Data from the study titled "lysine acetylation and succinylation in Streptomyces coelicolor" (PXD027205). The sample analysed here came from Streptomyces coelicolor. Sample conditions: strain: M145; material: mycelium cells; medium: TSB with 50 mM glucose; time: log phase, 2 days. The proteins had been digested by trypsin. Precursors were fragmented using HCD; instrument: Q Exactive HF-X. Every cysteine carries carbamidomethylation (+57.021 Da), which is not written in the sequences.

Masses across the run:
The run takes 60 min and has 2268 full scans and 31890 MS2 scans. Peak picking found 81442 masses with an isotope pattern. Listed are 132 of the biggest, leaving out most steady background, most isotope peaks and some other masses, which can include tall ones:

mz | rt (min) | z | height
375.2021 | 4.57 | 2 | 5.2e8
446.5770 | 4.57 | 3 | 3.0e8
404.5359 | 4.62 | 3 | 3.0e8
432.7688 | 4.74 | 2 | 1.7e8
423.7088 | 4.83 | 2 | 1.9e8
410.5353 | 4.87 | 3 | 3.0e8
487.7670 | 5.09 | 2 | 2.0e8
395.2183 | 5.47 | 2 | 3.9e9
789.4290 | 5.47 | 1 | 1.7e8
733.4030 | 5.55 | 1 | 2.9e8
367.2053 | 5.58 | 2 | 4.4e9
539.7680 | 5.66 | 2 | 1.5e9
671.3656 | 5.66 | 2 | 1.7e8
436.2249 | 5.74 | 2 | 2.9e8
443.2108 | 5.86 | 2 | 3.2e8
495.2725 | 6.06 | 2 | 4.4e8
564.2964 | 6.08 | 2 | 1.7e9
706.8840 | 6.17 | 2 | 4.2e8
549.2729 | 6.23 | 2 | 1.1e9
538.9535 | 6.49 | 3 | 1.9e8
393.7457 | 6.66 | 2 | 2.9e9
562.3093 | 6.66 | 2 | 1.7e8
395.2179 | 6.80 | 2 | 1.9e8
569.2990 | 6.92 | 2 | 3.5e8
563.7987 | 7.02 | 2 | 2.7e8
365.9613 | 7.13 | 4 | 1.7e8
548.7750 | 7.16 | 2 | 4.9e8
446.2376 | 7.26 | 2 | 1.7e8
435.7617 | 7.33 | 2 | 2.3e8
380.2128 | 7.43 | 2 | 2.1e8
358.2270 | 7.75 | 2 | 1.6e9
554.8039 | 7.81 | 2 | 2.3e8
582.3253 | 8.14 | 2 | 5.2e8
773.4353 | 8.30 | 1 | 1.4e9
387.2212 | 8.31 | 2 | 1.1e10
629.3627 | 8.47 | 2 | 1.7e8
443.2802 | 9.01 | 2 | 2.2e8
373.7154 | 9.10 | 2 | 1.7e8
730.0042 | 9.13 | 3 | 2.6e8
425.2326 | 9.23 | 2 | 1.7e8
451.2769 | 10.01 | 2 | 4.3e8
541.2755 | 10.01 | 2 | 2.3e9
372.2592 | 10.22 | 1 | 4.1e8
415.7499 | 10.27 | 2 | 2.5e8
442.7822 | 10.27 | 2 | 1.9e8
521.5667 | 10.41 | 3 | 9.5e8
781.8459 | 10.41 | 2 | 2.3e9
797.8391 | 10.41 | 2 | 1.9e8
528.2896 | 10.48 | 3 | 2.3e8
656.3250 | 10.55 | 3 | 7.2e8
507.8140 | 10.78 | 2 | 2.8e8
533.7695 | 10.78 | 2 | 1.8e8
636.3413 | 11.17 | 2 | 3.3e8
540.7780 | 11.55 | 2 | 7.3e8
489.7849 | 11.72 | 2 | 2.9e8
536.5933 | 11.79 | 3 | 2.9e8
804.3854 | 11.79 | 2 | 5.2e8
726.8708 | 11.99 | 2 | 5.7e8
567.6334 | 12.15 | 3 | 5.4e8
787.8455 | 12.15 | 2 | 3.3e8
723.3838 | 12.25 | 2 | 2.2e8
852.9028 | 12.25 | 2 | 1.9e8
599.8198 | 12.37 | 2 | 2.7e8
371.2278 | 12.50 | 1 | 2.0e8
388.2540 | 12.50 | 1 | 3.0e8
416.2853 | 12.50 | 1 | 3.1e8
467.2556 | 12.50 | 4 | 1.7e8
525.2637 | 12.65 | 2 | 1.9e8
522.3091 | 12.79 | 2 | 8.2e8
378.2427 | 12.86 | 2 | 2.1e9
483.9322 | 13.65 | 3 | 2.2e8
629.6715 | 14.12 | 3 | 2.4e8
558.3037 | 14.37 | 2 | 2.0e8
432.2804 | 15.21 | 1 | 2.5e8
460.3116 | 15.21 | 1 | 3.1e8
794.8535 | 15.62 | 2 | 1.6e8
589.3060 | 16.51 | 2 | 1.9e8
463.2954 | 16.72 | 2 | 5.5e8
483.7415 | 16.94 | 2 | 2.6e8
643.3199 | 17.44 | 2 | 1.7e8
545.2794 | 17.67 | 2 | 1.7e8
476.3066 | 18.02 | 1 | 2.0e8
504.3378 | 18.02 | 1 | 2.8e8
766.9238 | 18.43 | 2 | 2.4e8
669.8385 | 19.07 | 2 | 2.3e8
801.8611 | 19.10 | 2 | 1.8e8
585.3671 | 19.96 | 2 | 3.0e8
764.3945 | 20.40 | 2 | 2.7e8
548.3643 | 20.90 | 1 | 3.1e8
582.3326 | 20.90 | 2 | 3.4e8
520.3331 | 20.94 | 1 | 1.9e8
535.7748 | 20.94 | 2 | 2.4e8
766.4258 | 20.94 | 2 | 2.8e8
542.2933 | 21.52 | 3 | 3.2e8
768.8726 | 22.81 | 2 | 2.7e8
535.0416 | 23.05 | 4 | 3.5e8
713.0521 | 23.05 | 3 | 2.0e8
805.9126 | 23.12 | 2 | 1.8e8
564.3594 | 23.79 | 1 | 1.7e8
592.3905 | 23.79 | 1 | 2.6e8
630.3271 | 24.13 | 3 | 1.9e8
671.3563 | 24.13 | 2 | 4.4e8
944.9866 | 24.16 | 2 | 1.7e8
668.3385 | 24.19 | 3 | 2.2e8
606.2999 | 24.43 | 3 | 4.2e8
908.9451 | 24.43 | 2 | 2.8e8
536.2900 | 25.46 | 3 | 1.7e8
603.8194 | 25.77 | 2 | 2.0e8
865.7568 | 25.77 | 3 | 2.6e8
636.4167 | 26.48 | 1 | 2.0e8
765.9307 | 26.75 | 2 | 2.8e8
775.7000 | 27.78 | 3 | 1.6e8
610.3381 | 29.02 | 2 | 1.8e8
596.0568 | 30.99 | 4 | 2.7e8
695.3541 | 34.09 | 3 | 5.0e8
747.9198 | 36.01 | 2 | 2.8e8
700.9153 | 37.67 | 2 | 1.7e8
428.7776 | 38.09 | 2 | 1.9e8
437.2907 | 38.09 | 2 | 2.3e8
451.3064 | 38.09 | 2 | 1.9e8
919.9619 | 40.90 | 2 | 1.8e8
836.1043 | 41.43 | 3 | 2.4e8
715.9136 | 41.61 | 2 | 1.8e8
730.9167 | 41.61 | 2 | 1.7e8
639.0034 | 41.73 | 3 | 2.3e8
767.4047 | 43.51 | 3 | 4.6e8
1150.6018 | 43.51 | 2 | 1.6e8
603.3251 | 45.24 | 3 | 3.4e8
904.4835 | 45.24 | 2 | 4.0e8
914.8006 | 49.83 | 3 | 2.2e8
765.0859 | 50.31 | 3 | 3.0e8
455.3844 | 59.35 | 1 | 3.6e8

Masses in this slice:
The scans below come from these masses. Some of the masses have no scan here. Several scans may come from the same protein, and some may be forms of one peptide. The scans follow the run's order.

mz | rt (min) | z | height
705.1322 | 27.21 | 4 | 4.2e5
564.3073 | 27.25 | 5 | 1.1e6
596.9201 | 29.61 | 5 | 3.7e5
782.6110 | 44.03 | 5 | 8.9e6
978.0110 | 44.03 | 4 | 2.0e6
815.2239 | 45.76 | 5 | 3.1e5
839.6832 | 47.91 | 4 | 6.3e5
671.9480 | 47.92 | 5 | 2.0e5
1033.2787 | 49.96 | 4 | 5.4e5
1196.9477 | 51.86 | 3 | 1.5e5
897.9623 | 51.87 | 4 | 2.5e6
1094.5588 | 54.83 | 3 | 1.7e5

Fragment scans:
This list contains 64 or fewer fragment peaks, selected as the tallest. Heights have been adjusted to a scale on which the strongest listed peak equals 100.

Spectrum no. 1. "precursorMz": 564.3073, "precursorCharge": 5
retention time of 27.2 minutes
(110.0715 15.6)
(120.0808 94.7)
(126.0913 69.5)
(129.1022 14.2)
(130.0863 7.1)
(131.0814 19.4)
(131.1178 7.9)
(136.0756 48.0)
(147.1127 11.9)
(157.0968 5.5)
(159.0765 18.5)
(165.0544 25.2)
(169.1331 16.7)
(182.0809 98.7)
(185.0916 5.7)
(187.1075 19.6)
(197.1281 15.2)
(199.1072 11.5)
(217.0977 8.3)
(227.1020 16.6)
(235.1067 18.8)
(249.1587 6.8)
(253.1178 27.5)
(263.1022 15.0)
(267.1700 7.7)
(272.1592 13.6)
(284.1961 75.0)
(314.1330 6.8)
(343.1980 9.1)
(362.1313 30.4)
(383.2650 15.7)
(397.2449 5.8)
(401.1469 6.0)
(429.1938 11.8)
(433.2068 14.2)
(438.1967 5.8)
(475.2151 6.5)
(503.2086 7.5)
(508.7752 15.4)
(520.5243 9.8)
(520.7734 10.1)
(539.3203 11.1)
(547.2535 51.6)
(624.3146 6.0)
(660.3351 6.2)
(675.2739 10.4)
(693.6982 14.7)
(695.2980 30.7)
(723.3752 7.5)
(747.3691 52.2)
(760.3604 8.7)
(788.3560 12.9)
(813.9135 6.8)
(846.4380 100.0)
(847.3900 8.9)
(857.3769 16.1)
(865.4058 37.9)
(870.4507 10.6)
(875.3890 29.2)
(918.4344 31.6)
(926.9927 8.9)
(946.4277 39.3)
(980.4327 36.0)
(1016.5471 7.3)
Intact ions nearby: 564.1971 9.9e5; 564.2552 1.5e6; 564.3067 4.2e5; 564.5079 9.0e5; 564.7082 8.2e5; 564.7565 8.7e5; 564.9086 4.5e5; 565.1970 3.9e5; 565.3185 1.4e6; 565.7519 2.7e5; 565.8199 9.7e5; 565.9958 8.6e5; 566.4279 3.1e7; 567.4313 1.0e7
Matched peaks: imm. K(ac)-17 at 126.0913, imm. Y at 136.0756, a2 at 131.0814, b2 at 159.0765, imm. H at 110.0715, y17^3 at 693.6982, y1-18 at 129.1022, b3 at 272.1592, y1 at 147.1127, b6 at 539.3203, y14^2 at 870.4507, b4 at 343.1980, y15^2 at 926.9927, y1-17 at 130.0863, y13^2 at 813.9135, y10^2 at 624.3146
Top hit: SALAPVISPEIIELHHDK[Acetyl]HHAAYVK
Posterior probability: 0.90
Close rivals: nothing close
Source protein: Superoxide dismutase [Fe-Zn] 1 (sodF1, O51917)

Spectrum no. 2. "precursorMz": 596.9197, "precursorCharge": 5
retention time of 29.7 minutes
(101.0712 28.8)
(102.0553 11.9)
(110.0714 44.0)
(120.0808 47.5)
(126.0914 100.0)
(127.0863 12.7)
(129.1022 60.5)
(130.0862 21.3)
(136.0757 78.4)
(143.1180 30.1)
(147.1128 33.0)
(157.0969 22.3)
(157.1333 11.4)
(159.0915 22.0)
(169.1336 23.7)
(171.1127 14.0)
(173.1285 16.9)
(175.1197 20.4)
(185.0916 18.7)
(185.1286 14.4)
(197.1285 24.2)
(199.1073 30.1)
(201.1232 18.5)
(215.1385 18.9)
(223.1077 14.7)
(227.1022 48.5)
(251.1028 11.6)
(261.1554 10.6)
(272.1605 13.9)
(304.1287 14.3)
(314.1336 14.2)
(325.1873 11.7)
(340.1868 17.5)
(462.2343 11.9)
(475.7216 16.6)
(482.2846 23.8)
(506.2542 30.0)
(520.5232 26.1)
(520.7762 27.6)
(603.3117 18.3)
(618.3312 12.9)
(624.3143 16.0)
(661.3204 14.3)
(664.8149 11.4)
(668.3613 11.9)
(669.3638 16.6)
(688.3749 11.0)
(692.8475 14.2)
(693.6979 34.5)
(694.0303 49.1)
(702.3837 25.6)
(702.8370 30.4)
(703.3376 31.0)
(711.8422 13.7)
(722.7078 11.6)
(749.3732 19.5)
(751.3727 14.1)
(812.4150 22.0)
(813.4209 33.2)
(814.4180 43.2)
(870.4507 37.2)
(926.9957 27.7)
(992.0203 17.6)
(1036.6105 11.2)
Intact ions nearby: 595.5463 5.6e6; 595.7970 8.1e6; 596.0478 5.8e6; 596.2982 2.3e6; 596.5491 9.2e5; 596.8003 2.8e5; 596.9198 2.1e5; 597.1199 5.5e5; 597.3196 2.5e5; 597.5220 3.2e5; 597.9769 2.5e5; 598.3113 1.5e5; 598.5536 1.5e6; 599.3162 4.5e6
Against scan 1, this peptide measures about 163.06 Da heavier. The peaks in common include that scan's y1, y10^2, y14^2, y15^2 and y17^3. Shifted by that mass: scan 1's b6 to 702.3837 (b7 here).
Matched peaks: imm. K(ac)-17 at 126.0914, imm. Y at 136.0757, y1-18 at 129.1022, y17^3+i at 694.0303, imm. H at 110.0714, y14^2 at 870.4507, y17^3 at 693.6979, y1 at 147.1128, imm. K(ac) at 143.1180, y15^2 at 926.9957, b7 at 702.3837, y1-17 at 130.0862, b6 at 603.3117, internal PEI at 340.1868, y10^2 at 624.3143, a2 at 223.1077, b3-18 at 304.1287, internal SPE at 314.1336, y11^2 at 692.8475, internal SAL at 272.1605, y15^3 at 618.3312, imm. E at 102.0553, y11^3 at 462.2343, y18^3 at 722.7078, b2 at 251.1028, y6 at 688.3749
Top hit: YSALAPVISPEIIELHHDK[Acetyl]HHAAYVK
Posterior probability: 0.90
Close rivals: nothing close
Source protein: Superoxide dismutase [Fe-Zn] 1 (sodF1, O51917)

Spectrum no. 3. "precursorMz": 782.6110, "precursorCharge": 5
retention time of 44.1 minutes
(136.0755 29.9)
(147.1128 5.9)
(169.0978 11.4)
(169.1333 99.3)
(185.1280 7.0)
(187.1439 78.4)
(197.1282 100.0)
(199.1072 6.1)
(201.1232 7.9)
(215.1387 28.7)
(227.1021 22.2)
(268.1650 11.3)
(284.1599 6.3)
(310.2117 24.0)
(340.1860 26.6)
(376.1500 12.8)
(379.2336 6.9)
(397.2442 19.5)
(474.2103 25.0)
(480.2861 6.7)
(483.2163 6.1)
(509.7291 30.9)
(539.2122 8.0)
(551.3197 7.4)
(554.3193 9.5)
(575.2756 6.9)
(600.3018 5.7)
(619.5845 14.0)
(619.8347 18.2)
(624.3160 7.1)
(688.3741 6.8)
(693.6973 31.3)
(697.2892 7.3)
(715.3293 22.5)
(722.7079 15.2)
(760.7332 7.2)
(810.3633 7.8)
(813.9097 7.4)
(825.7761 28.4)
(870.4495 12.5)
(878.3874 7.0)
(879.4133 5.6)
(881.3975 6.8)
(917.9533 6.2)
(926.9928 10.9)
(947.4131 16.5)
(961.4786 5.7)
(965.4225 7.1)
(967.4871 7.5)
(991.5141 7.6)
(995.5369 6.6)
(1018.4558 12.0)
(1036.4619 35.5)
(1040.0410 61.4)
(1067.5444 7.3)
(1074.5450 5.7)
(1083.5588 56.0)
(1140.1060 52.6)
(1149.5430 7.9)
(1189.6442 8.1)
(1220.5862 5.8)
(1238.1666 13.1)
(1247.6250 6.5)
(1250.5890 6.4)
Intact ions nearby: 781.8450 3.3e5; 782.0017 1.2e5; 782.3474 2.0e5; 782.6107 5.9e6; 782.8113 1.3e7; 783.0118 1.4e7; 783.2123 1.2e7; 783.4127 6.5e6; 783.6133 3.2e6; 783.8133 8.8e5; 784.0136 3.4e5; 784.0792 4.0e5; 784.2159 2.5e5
Compared with scan 2, this peptide measures about 928.46 Da heavier. Recurring here: scan 2's y1, y6, y10^2, y14^2, y15^2, y17^3 and y18^3.
Matched peaks: b2-18 at 197.1282, a2 at 187.1439, y17^2 at 1040.0410, y18^2 at 1083.5588, y19^2 at 1140.1060, y17^3 at 693.6973, imm. Y at 136.0755, b2 at 215.1387, y21^3 at 825.7761, internal LPE at 340.1860, internal PVI at 310.2117, internal PELPYD at 715.3293, internal PE at 227.1021, internal PVIS at 397.2442, y18^3 at 722.7079, y21^2 at 1238.1666, internal PYD at 376.1500, y14^2 at 870.4495, internal AP at 169.0978, internal APV at 268.1650, y15^2 at 926.9928, b5 at 554.3193, y20^2 at 1189.6442, internal PYDY at 539.2122, internal IS at 201.1232, y16^2 at 991.5141, y13^2 at 813.9097, y5 at 551.3197, y10^2 at 624.3160, internal AL at 185.1280, y6 at 688.3741, y4 at 480.2861, y8 at 995.5369, y10 at 1247.6250, b11 at 1250.5890, internal PE-28 at 199.1072, y1 at 147.1128, internal PELPY at 600.3018, b28^3 at 1074.5450
Top hit: TLPELPYDYSALAPVISPEIIELHHDK[Acetyl]HHAAYVK
Posterior probability: 0.99
Close rivals: nothing close
Source protein: Superoxide dismutase [Fe-Zn] 1 (sodF1, O51917)

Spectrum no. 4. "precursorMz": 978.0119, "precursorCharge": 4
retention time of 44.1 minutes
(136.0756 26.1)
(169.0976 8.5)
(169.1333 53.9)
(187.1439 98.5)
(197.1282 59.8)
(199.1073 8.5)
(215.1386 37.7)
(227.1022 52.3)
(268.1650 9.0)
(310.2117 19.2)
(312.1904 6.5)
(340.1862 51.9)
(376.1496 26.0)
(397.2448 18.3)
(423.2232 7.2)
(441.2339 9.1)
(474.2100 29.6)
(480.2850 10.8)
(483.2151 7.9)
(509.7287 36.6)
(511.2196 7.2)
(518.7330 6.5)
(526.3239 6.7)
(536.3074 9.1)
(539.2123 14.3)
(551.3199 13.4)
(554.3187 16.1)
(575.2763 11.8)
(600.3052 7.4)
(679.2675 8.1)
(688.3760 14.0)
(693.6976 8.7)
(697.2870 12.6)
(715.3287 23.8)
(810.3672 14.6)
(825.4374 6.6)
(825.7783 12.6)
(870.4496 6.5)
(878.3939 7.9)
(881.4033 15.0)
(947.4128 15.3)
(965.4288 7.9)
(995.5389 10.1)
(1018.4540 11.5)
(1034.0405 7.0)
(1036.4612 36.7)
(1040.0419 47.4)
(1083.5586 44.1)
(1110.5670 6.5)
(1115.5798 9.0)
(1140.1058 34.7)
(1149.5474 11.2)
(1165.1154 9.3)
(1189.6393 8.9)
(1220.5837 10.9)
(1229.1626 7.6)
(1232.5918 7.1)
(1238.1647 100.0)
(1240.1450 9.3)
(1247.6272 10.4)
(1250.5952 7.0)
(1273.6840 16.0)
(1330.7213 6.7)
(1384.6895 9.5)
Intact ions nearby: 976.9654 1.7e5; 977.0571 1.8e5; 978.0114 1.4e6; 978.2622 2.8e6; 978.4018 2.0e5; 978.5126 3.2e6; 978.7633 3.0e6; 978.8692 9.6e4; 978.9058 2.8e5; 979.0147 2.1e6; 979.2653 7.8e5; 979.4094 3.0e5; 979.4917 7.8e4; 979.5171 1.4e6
Same neutral mass as scan 3, in a different charge state and at about the same time. Recurring here: that scan's y14^2, y17^2, y17^3, y18^2, y19^2, y20^2, y21^2 and y21^3.
Matched peaks: y21^2 at 1238.1647, a2 at 187.1439, b2-18 at 197.1282, internal PE at 227.1022, internal LPE at 340.1862, y17^2 at 1040.0419, y18^2 at 1083.5586, b2 at 215.1386, y19^2 at 1140.1058, imm. Y at 136.0756, internal PYD at 376.1496, internal PELPYD at 715.3287, internal PVI at 310.2117, internal PVIS at 397.2448, b5 at 554.3187, y22^2 at 1273.6840, internal PYDY at 539.2123, y6 at 688.3760, y5 at 551.3199, y21^3 at 825.7783, internal PYDYSA at 697.2870, y4 at 480.2850, y10 at 1247.6272, y8 at 995.5389, y11 at 1384.6895, b5-18 at 536.3074, b4 at 441.2339, internal APV at 268.1650, y20^2 at 1189.6393, y17^3 at 693.6976, internal PE-28 at 199.1073, internal AP at 169.0976, y21-18^2 at 1229.1626, internal PELPY at 600.3052, b4-18 at 423.2232, b11-18 at 1232.5918, b11 at 1250.5952, a5 at 526.3239, y7 at 825.4374, y14^2 at 870.4496, y9 at 1110.5670, b3 at 312.1904
Top hit: TLPELPYDYSALAPVISPEIIELHHDK[Acetyl]HHAAYVK
Posterior probability: 0.99
Close rivals: nothing close
Source protein: Superoxide dismutase [Fe-Zn] 1 (sodF1, O51917)

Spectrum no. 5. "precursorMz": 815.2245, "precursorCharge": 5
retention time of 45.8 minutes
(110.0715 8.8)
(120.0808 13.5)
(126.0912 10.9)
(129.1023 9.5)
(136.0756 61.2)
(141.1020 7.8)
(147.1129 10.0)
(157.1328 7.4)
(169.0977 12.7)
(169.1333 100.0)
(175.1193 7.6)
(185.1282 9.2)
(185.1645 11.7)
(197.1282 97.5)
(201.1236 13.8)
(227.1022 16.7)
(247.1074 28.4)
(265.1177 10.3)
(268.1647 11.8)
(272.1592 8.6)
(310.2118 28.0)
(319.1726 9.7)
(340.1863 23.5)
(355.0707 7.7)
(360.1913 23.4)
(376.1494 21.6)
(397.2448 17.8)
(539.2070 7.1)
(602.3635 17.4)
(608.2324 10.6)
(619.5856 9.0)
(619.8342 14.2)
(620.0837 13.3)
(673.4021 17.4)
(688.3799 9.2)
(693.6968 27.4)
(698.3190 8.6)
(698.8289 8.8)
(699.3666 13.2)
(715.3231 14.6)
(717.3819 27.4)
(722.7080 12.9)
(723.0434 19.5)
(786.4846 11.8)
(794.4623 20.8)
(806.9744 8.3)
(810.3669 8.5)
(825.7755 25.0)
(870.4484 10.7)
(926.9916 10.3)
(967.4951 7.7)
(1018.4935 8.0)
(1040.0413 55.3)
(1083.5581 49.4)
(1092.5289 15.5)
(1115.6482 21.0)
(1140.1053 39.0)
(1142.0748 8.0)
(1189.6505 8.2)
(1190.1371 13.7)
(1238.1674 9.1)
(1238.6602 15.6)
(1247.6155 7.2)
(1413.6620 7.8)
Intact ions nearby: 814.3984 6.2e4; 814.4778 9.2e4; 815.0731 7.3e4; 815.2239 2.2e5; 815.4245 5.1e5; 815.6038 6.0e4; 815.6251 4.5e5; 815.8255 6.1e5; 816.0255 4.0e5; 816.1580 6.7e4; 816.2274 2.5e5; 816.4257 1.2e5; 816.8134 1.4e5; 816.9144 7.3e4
Relative to scan 3, the neutral mass is about 163.07 Da heavier. Recurring here: scan 3's y17^2, y17^3, y18^2, y18^3, y19^2, y20^2, y21^2 and y21^3. Shifted by that mass: that scan's b5 to 717.3819 (b6 here), b11 to 1413.6620 (b12 here).
Matched peaks: imm. Y at 136.0756, y17^2 at 1040.0413, y18^2 at 1083.5581, y19^2 at 1140.1053, b2-18 at 247.1074, internal PVI at 310.2118, b6 at 717.3819, y17^3 at 693.6968, y21^3 at 825.7755, internal LPE at 340.1863, b3-18 at 360.1913, internal PYD at 376.1494, y18^3+i at 723.0434, internal PVIS at 397.2448, y21^2+i at 1238.6602, b9 at 1092.5289, b6-18 at 699.3666, y18^3 at 722.7080, internal APV at 268.1647, imm. K(ac)-17 at 126.0912, y14^2 at 870.4484, b2 at 265.1177, y15^2 at 926.9916, y1 at 147.1129, y1-18 at 129.1023, y6 at 688.3799, y21^2 at 1238.1674, imm. H at 110.0715, internal SAL at 272.1592, y20^2 at 1189.6505, b12 at 1413.6620, y10 at 1247.6155
Top hit: YTLPELPYDYSALAPVISPEIIELHHDK[Acetyl]HHAAYVK
Posterior probability: 0.90
Close rivals: nothing close
Source protein: Superoxide dismutase [Fe-Zn] 1 (sodF1, O51917)

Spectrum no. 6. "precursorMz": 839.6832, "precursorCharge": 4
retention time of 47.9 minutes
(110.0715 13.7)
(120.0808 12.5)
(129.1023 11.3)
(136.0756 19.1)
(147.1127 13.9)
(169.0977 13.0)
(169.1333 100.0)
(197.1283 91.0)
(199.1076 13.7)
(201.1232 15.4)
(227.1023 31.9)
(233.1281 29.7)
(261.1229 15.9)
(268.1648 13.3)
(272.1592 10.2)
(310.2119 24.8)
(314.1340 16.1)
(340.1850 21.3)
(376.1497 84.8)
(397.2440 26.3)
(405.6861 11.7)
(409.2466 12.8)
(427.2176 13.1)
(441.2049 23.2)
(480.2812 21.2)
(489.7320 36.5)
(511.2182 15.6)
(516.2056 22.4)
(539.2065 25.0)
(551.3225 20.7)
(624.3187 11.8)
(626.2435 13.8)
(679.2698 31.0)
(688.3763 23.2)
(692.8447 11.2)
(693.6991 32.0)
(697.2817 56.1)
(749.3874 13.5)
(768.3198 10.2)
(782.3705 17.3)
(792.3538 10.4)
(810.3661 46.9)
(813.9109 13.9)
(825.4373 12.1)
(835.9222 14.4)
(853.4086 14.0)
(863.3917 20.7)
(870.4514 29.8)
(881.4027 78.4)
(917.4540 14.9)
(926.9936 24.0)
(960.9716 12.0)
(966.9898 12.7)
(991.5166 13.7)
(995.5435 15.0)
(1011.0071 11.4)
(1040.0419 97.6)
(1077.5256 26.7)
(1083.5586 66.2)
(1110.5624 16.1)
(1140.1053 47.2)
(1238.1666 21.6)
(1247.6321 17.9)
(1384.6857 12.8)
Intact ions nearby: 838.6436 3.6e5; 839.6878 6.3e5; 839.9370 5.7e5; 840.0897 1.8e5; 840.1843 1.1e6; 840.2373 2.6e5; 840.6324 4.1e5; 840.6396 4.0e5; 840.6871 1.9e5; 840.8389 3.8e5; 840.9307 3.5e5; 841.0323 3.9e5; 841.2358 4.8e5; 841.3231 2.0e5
Relative to scan 2, the neutral mass is about 375.14 Da heavier. Recurring here: that scan's y1, y6, y10^2, y11^2, y14^2, y15^2 and y17^3. Moved by the same mass: scan 2's b2 to 626.2435 (b5 here), b7 to 1077.5256 (b10 here).
Matched peaks: internal PV-28 at 169.1333, y17^2 at 1040.0419, internal PV at 197.1283, b3 at 376.1497, b8 at 881.4027, y18^2 at 1083.5586, b6 at 697.2817, y19^2 at 1140.1053, b7 at 810.3661, y17^3 at 693.6991, internal PE at 227.1023, b6-18 at 679.2698, y14^2 at 870.4514, a2 at 233.1281, b10 at 1077.5256, internal PVIS at 397.2440, internal PVI at 310.2119, y15^2 at 926.9936, y6 at 688.3763, y21^2 at 1238.1666, internal PEI at 340.1850, y4 at 480.2812, y5 at 551.3225, b8-18 at 863.3917, imm. Y at 136.0756, y10 at 1247.6321, a7 at 782.3705, internal SPE at 314.1340, y9 at 1110.5624, b2 at 261.1229, internal IS at 201.1232, y8 at 995.5435, a8 at 853.4086, y13^2 at 813.9109, y1 at 147.1127, b5 at 626.2435, y16^2 at 991.5166, imm. H at 110.0715, internal PE-28 at 199.1076, y12^2 at 749.3874, internal APV at 268.1648, internal ISPE at 427.2176, internal AP at 169.0977, y11 at 1384.6857, y3 at 409.2466, y7 at 825.4373, y10^2 at 624.3187, y1-18 at 129.1023, y11^2 at 692.8447, b7-18 at 792.3538, internal SAL at 272.1592
Top hit: PYDYSALAPVISPEIIELHHDK[Acetyl]HHAAYVK
Posterior probability: 0.99
Close rivals: nothing close
Source protein: Superoxide dismutase [Fe-Zn] 1 (sodF1, O51917)

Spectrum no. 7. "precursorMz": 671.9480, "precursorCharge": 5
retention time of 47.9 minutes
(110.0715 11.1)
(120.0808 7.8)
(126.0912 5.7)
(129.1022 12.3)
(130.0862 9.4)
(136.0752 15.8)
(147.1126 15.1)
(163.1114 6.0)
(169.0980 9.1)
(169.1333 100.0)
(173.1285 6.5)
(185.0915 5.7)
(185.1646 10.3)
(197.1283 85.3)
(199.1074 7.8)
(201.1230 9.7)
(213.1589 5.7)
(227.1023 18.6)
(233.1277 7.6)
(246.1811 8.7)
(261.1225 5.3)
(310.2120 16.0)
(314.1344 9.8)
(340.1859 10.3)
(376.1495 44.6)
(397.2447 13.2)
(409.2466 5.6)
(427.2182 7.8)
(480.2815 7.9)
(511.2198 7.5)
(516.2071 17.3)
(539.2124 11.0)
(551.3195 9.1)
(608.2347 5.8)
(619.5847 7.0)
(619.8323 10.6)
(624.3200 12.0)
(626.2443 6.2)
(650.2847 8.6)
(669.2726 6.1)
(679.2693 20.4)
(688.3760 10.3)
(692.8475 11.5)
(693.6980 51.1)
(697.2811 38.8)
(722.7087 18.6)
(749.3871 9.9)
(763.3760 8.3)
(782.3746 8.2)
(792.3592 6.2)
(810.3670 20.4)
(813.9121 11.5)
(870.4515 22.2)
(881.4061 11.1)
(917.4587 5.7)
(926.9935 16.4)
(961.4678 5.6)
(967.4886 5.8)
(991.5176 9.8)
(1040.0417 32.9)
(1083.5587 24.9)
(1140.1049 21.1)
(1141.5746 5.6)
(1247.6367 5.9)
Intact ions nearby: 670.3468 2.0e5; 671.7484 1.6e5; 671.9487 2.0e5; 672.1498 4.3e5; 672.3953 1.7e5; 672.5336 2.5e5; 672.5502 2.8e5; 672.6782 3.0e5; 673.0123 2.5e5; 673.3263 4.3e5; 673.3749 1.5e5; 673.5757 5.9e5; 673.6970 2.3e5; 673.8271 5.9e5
Same neutral mass as scan 6, in a different charge state and at about the same time. The peaks in common include scan 6's y13^2, y14^2, y15^2, y16^2, y17^2, y17^3, y18^2 and y19^2.
Matched peaks: internal PV-28 at 169.1333, internal PV at 197.1283, y17^3 at 693.6980, b3 at 376.1495, b6 at 697.2811, y17^2 at 1040.0417, y18^2 at 1083.5587, y14^2 at 870.4515, y19^2 at 1140.1049, b7 at 810.3670, b6-18 at 679.2693, internal PE at 227.1023, y18^3 at 722.7087, y15^2 at 926.9935, internal PVI at 310.2120, imm. Y at 136.0752, y1 at 147.1126, internal PVIS at 397.2447, y1-18 at 129.1022, y10^2 at 624.3200, y13^2 at 813.9121, y11^2 at 692.8475, b8 at 881.4061, imm. H at 110.0715, b4 at 539.2124, internal PEI at 340.1859, internal VI-28 at 185.1646, y6 at 688.3760, y12^2 at 749.3871, internal SPE at 314.1344, y16^2 at 991.5176, internal IS at 201.1230, y1-17 at 130.0862, y5 at 551.3195, internal AP at 169.0980, y2 at 246.1811, a7 at 782.3746, y4 at 480.2815, internal ISPE at 427.2182, internal PE-28 at 199.1074, a2 at 233.1277, a4 at 511.2198, internal IS-28 at 173.1285, b5 at 626.2443, b7-18 at 792.3592, y10 at 1247.6367, b5-18 at 608.2347, internal SP at 185.0915, imm. K(ac)-17 at 126.0912, internal VI at 213.1589, y3 at 409.2466, b2 at 261.1225
Top hit: PYDYSALAPVISPEIIELHHDK[Acetyl]HHAAYVK
Posterior probability: 0.99
Close rivals: nothing close
Source protein: Superoxide dismutase [Fe-Zn] 1 (sodF1, O51917)

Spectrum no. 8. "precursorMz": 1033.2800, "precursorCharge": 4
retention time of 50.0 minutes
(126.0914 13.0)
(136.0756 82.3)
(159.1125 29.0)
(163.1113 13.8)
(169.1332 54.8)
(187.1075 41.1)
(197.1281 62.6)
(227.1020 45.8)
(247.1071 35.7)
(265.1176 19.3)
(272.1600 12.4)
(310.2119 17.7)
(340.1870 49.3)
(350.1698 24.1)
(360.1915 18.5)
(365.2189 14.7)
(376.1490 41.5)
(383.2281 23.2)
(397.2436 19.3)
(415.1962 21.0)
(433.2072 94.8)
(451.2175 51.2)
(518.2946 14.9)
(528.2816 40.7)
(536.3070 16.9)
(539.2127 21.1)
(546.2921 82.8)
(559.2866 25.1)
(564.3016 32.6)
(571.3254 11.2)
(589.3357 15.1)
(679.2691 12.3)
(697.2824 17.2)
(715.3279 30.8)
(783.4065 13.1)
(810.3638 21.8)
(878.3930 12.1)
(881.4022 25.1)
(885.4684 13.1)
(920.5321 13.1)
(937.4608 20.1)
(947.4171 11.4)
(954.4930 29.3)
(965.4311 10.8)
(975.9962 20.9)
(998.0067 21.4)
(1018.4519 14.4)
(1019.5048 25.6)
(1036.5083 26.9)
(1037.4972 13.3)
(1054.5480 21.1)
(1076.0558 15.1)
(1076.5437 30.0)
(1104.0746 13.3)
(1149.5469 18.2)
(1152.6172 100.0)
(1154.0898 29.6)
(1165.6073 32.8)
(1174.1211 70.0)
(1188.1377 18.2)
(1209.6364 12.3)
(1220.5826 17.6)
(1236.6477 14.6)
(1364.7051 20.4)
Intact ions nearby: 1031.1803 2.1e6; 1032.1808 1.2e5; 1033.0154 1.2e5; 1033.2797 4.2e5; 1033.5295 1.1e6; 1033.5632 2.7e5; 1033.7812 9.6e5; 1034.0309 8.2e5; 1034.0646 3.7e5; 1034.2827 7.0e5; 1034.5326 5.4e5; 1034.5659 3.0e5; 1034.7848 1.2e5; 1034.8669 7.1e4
Matched peaks: b4-18 at 433.2072, b5-18 at 546.2921, imm. Y at 136.0756, y20^2 at 1174.1211, b4 at 451.2175, internal LPE at 340.1870, internal PYD at 376.1490, b2 at 187.1075, y20-17^2 at 1165.6073, b5 at 564.3016, internal PELPYD at 715.3279, y28^3 at 1076.5437, a2 at 159.1125, y17^2 at 1019.5048, b3 at 350.1698, internal PYDY at 539.2127, y16^2 at 975.9962, internal PVIS at 397.2436, internal PVI at 310.2119, internal PYDYSA at 697.2824, a5 at 536.3070, y18^2 at 1076.0558, b32^3 at 1236.6477, b8-18 at 885.4684, imm. K(ac)-17 at 126.0914, internal SAL at 272.1600, y21^2 at 1209.6364, y8-17 at 965.4311
Top hit: SVYTLPELPYDYSALAPVISPEIIELHHDK[Acetyl]HHAAYV
Posterior probability: 0.90
Close rivals: nothing close
Source protein: Superoxide dismutase [Fe-Zn] 1 (sodF1, O51917)

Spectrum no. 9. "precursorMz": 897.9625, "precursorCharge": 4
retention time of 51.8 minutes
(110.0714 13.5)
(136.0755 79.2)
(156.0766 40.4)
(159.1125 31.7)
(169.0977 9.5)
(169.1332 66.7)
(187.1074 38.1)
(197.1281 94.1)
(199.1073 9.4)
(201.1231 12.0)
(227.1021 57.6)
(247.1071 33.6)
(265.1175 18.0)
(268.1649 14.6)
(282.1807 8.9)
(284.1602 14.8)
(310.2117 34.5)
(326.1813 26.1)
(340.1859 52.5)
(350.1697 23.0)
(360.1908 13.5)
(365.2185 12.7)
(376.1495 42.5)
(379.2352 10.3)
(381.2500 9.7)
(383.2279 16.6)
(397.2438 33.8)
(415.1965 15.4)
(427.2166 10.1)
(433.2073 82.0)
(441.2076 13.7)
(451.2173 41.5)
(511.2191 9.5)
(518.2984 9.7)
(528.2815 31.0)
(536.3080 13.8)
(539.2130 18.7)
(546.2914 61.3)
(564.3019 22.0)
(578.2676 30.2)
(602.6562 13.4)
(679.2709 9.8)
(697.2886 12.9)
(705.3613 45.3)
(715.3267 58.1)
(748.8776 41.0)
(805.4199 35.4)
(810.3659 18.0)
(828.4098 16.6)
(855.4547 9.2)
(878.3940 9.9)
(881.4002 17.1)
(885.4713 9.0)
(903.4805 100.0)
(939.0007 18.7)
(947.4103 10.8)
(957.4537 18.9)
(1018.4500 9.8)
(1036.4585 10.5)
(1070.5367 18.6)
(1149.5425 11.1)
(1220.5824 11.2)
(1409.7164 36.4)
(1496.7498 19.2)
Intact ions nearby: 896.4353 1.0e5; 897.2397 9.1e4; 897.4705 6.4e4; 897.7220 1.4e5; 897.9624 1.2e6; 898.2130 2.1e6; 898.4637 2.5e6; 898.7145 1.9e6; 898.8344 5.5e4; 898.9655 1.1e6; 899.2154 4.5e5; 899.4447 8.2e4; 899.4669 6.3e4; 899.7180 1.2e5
Compared with scan 8, this peptide measures about 541.27 Da lighter. Recurring here: that scan's b2, b3, b4 and b5. Shifted by that mass, divided by the ion's charge: that scan's y16^2 to 705.3613 (y11^2 here), y17^2 to 748.8776 (y12^2 here), y18^2 to 805.4199 (y13^2 here), y21^2 to 939.0007 (y16^2 here).
Matched peaks: b8 at 903.4805, internal PV at 197.1281, b4-18 at 433.2073, imm. Y at 136.0755, internal PV-28 at 169.1332, b5-18 at 546.2914, y5 at 715.3267, internal PE at 227.1021, internal LPE at 340.1859, y11^2 at 705.3613, internal PYD at 376.1495, b4 at 451.2173, y12^2 at 748.8776, y1 at 156.0766, b2 at 187.1074, y11 at 1409.7164, y13^2 at 805.4199, internal PVI at 310.2117, internal PVIS at 397.2438, internal YT-18 at 247.1071, a2 at 159.1125, y4 at 578.2676, y2 at 326.1813, b3 at 350.1697, b5 at 564.3019, y12 at 1496.7498, y7 at 957.4537, internal PYDY at 539.2130, y16^2 at 939.0007, y8 at 1070.5367, internal YT at 265.1175, y6 at 828.4098, internal APV at 268.1649, a5 at 536.3080, y3 at 441.2076, imm. H at 110.0714, y15^3 at 602.6562, internal IS at 201.1231, internal ISPE at 427.2166, internal LAPV at 381.2500, b2-18 at 169.0977, internal PE-28 at 199.1073, b8-18 at 885.4713, internal LAP at 282.1807
Top hit: SVYTLPELPYDYSALAPVISPEIIELHHDK[Acetyl]H
Posterior probability: 0.99
Close rivals: nothing close
Source protein: Superoxide dismutase [Fe-Zn] 1 (sodF1, O51917)

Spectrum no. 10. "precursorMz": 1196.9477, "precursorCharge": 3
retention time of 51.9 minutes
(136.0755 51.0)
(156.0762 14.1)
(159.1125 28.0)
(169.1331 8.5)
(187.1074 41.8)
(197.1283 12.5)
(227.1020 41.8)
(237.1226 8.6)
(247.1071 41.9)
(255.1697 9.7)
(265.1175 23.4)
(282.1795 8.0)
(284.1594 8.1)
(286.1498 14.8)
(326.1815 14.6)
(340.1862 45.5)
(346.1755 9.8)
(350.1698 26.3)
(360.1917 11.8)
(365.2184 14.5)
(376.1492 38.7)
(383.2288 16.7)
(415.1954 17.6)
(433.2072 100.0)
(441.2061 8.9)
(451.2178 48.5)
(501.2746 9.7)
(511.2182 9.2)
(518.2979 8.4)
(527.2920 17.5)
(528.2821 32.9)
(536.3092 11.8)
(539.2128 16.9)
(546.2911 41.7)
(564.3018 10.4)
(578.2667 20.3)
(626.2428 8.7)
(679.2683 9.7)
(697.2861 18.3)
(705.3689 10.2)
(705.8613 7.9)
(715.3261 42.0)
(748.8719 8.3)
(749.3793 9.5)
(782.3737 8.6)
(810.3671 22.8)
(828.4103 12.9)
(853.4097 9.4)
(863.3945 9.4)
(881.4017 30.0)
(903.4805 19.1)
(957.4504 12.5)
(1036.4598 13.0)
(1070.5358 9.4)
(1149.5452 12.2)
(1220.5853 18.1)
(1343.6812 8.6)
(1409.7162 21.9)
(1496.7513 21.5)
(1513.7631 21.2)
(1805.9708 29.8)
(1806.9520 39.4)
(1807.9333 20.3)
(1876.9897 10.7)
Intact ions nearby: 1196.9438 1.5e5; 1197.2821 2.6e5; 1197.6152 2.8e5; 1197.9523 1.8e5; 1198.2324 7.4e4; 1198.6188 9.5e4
Same neutral mass as scan 9, at another charge and at about the same time. The peaks in common include that scan's y4, y5, y6, y7, y8, y11, y12 and y12^2.
Matched peaks: b4-18 at 433.2072, imm. Y at 136.0755, b4 at 451.2178, internal LPE at 340.1862, y5 at 715.3261, internal YT-18 at 247.1071, b2 at 187.1074, internal PE at 227.1020, b5-18 at 546.2911, internal PYD at 376.1492, a2 at 159.1125, b3 at 350.1698, internal YT at 265.1175, y11 at 1409.7162, y12 at 1496.7513, y4 at 578.2667, b8 at 903.4805, internal PYDYSA at 697.2861, internal PYDY at 539.2128, y2 at 326.1815, y1 at 156.0762, y6 at 828.4103, internal PV at 197.1283, y7 at 957.4504, a5 at 536.3092, y16 at 1876.9897, b5 at 564.3018, y12^2+i at 749.3793, y8 at 1070.5358, y3 at 441.2061, internal PYDYS at 626.2428, internal YT-28 at 237.1226, y23^2 at 1343.6812, internal PV-28 at 169.1331, y12^2 at 748.8719, internal LAP at 282.1795
Top hit: SVYTLPELPYDYSALAPVISPEIIELHHDK[Acetyl]H
Posterior probability: 0.99
Close rivals: nothing close
Source protein: Superoxide dismutase [Fe-Zn] 1 (sodF1, O51917)

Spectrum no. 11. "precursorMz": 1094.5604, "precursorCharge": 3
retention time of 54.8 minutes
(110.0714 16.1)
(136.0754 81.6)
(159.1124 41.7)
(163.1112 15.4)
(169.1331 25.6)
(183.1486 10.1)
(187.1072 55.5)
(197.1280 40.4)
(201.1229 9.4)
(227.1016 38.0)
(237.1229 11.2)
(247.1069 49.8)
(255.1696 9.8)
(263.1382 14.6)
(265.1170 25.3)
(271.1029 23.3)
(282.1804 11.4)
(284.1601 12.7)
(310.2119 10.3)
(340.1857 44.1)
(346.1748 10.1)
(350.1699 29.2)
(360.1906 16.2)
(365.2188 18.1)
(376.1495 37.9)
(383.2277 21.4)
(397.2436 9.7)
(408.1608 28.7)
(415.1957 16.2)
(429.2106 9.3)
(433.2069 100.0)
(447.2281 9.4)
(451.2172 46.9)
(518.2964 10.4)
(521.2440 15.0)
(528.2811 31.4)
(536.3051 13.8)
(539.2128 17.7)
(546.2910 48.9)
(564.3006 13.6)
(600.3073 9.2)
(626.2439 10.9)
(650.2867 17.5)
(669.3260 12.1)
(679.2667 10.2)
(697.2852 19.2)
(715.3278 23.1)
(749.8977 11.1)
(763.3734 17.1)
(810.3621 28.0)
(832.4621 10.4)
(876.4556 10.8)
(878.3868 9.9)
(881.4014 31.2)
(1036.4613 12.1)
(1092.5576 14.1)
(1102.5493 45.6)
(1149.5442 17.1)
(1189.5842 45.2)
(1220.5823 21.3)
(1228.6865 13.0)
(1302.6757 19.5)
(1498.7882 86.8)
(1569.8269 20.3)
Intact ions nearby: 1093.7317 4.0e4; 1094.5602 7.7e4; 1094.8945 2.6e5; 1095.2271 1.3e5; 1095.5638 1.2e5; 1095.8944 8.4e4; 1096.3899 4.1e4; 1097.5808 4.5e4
Compared with scan 9, the neutral mass is about 307.16 Da lighter. The peaks in common include that scan's b2, b3, b4 and b5. Moved by the same mass: scan 9's y4 to 271.1029 (y2 here), y5 to 408.1608 (y3 here), y6 to 521.2440 (y4 here), y7 to 650.2867 (y5 here), y8 to 763.3734 (y6 here).
Matched peaks: b4-18 at 433.2069, y13 at 1498.7882, imm. Y at 136.0754, b2 at 187.1072, internal YT-18 at 247.1069, b5-18 at 546.2910, b4 at 451.2172, y9 at 1102.5493, y10 at 1189.5842, internal LPE at 340.1857, a2 at 159.1124, internal PV at 197.1280, internal PE at 227.1016, internal PYD at 376.1495, b3 at 350.1699, y3 at 408.1608, internal PV-28 at 169.1331, internal YT at 265.1170, y2 at 271.1029, internal PELPYD at 715.3278, y14 at 1569.8269, y11 at 1302.6757, internal PYDYSA at 697.2852, internal PYDY at 539.2128, y5 at 650.2867, y6 at 763.3734, imm. H at 110.0714, y4 at 521.2440, internal VY at 263.1382, a5 at 536.3051, b5 at 564.3006, internal LAP at 282.1804, internal YT-28 at 237.1229, y13^2 at 749.8977, internal PYDYS at 626.2439, y7 at 876.4556, internal PVI at 310.2119, internal PVIS at 397.2436, internal IS at 201.1229
Top hit: SVYTLPELPYDYSALAPVISPEIIELHHD
Posterior probability: 0.99
Close rivals: nothing close
Source protein: Superoxide dismutase [Fe-Zn] 1 (sodF1, O51917)

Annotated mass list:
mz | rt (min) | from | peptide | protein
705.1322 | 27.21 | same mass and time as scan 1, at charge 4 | SALAPVISPEIIELHHDK[Acetyl]HHAAYVK | sodF1
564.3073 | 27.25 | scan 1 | SALAPVISPEIIELHHDK[Acetyl]HHAAYVK | sodF1
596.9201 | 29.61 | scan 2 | YSALAPVISPEIIELHHDK[Acetyl]HHAAYVK | sodF1
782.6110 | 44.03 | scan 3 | TLPELPYDYSALAPVISPEIIELHHDK[Acetyl]HHAAYVK | sodF1
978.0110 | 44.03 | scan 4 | TLPELPYDYSALAPVISPEIIELHHDK[Acetyl]HHAAYVK | sodF1
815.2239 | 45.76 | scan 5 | YTLPELPYDYSALAPVISPEIIELHHDK[Acetyl]HHAAYVK | sodF1
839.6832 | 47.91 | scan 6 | PYDYSALAPVISPEIIELHHDK[Acetyl]HHAAYVK | sodF1
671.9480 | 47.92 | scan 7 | PYDYSALAPVISPEIIELHHDK[Acetyl]HHAAYVK | sodF1
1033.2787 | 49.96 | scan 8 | SVYTLPELPYDYSALAPVISPEIIELHHDK[Acetyl]HHAAYV | sodF1
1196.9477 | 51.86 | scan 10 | SVYTLPELPYDYSALAPVISPEIIELHHDK[Acetyl]H | sodF1
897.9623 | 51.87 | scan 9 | SVYTLPELPYDYSALAPVISPEIIELHHDK[Acetyl]H | sodF1
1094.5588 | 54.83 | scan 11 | SVYTLPELPYDYSALAPVISPEIIELHHD | sodF1

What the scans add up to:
- Scans 1, 2, 3, 4, 5, 6, 7, 8, 9, 10 and 11: 8 peptides of Superoxide dismutase [Fe-Zn] 1 (sodF1, O51917). These scans cover residues 2-38 of its 213 residues.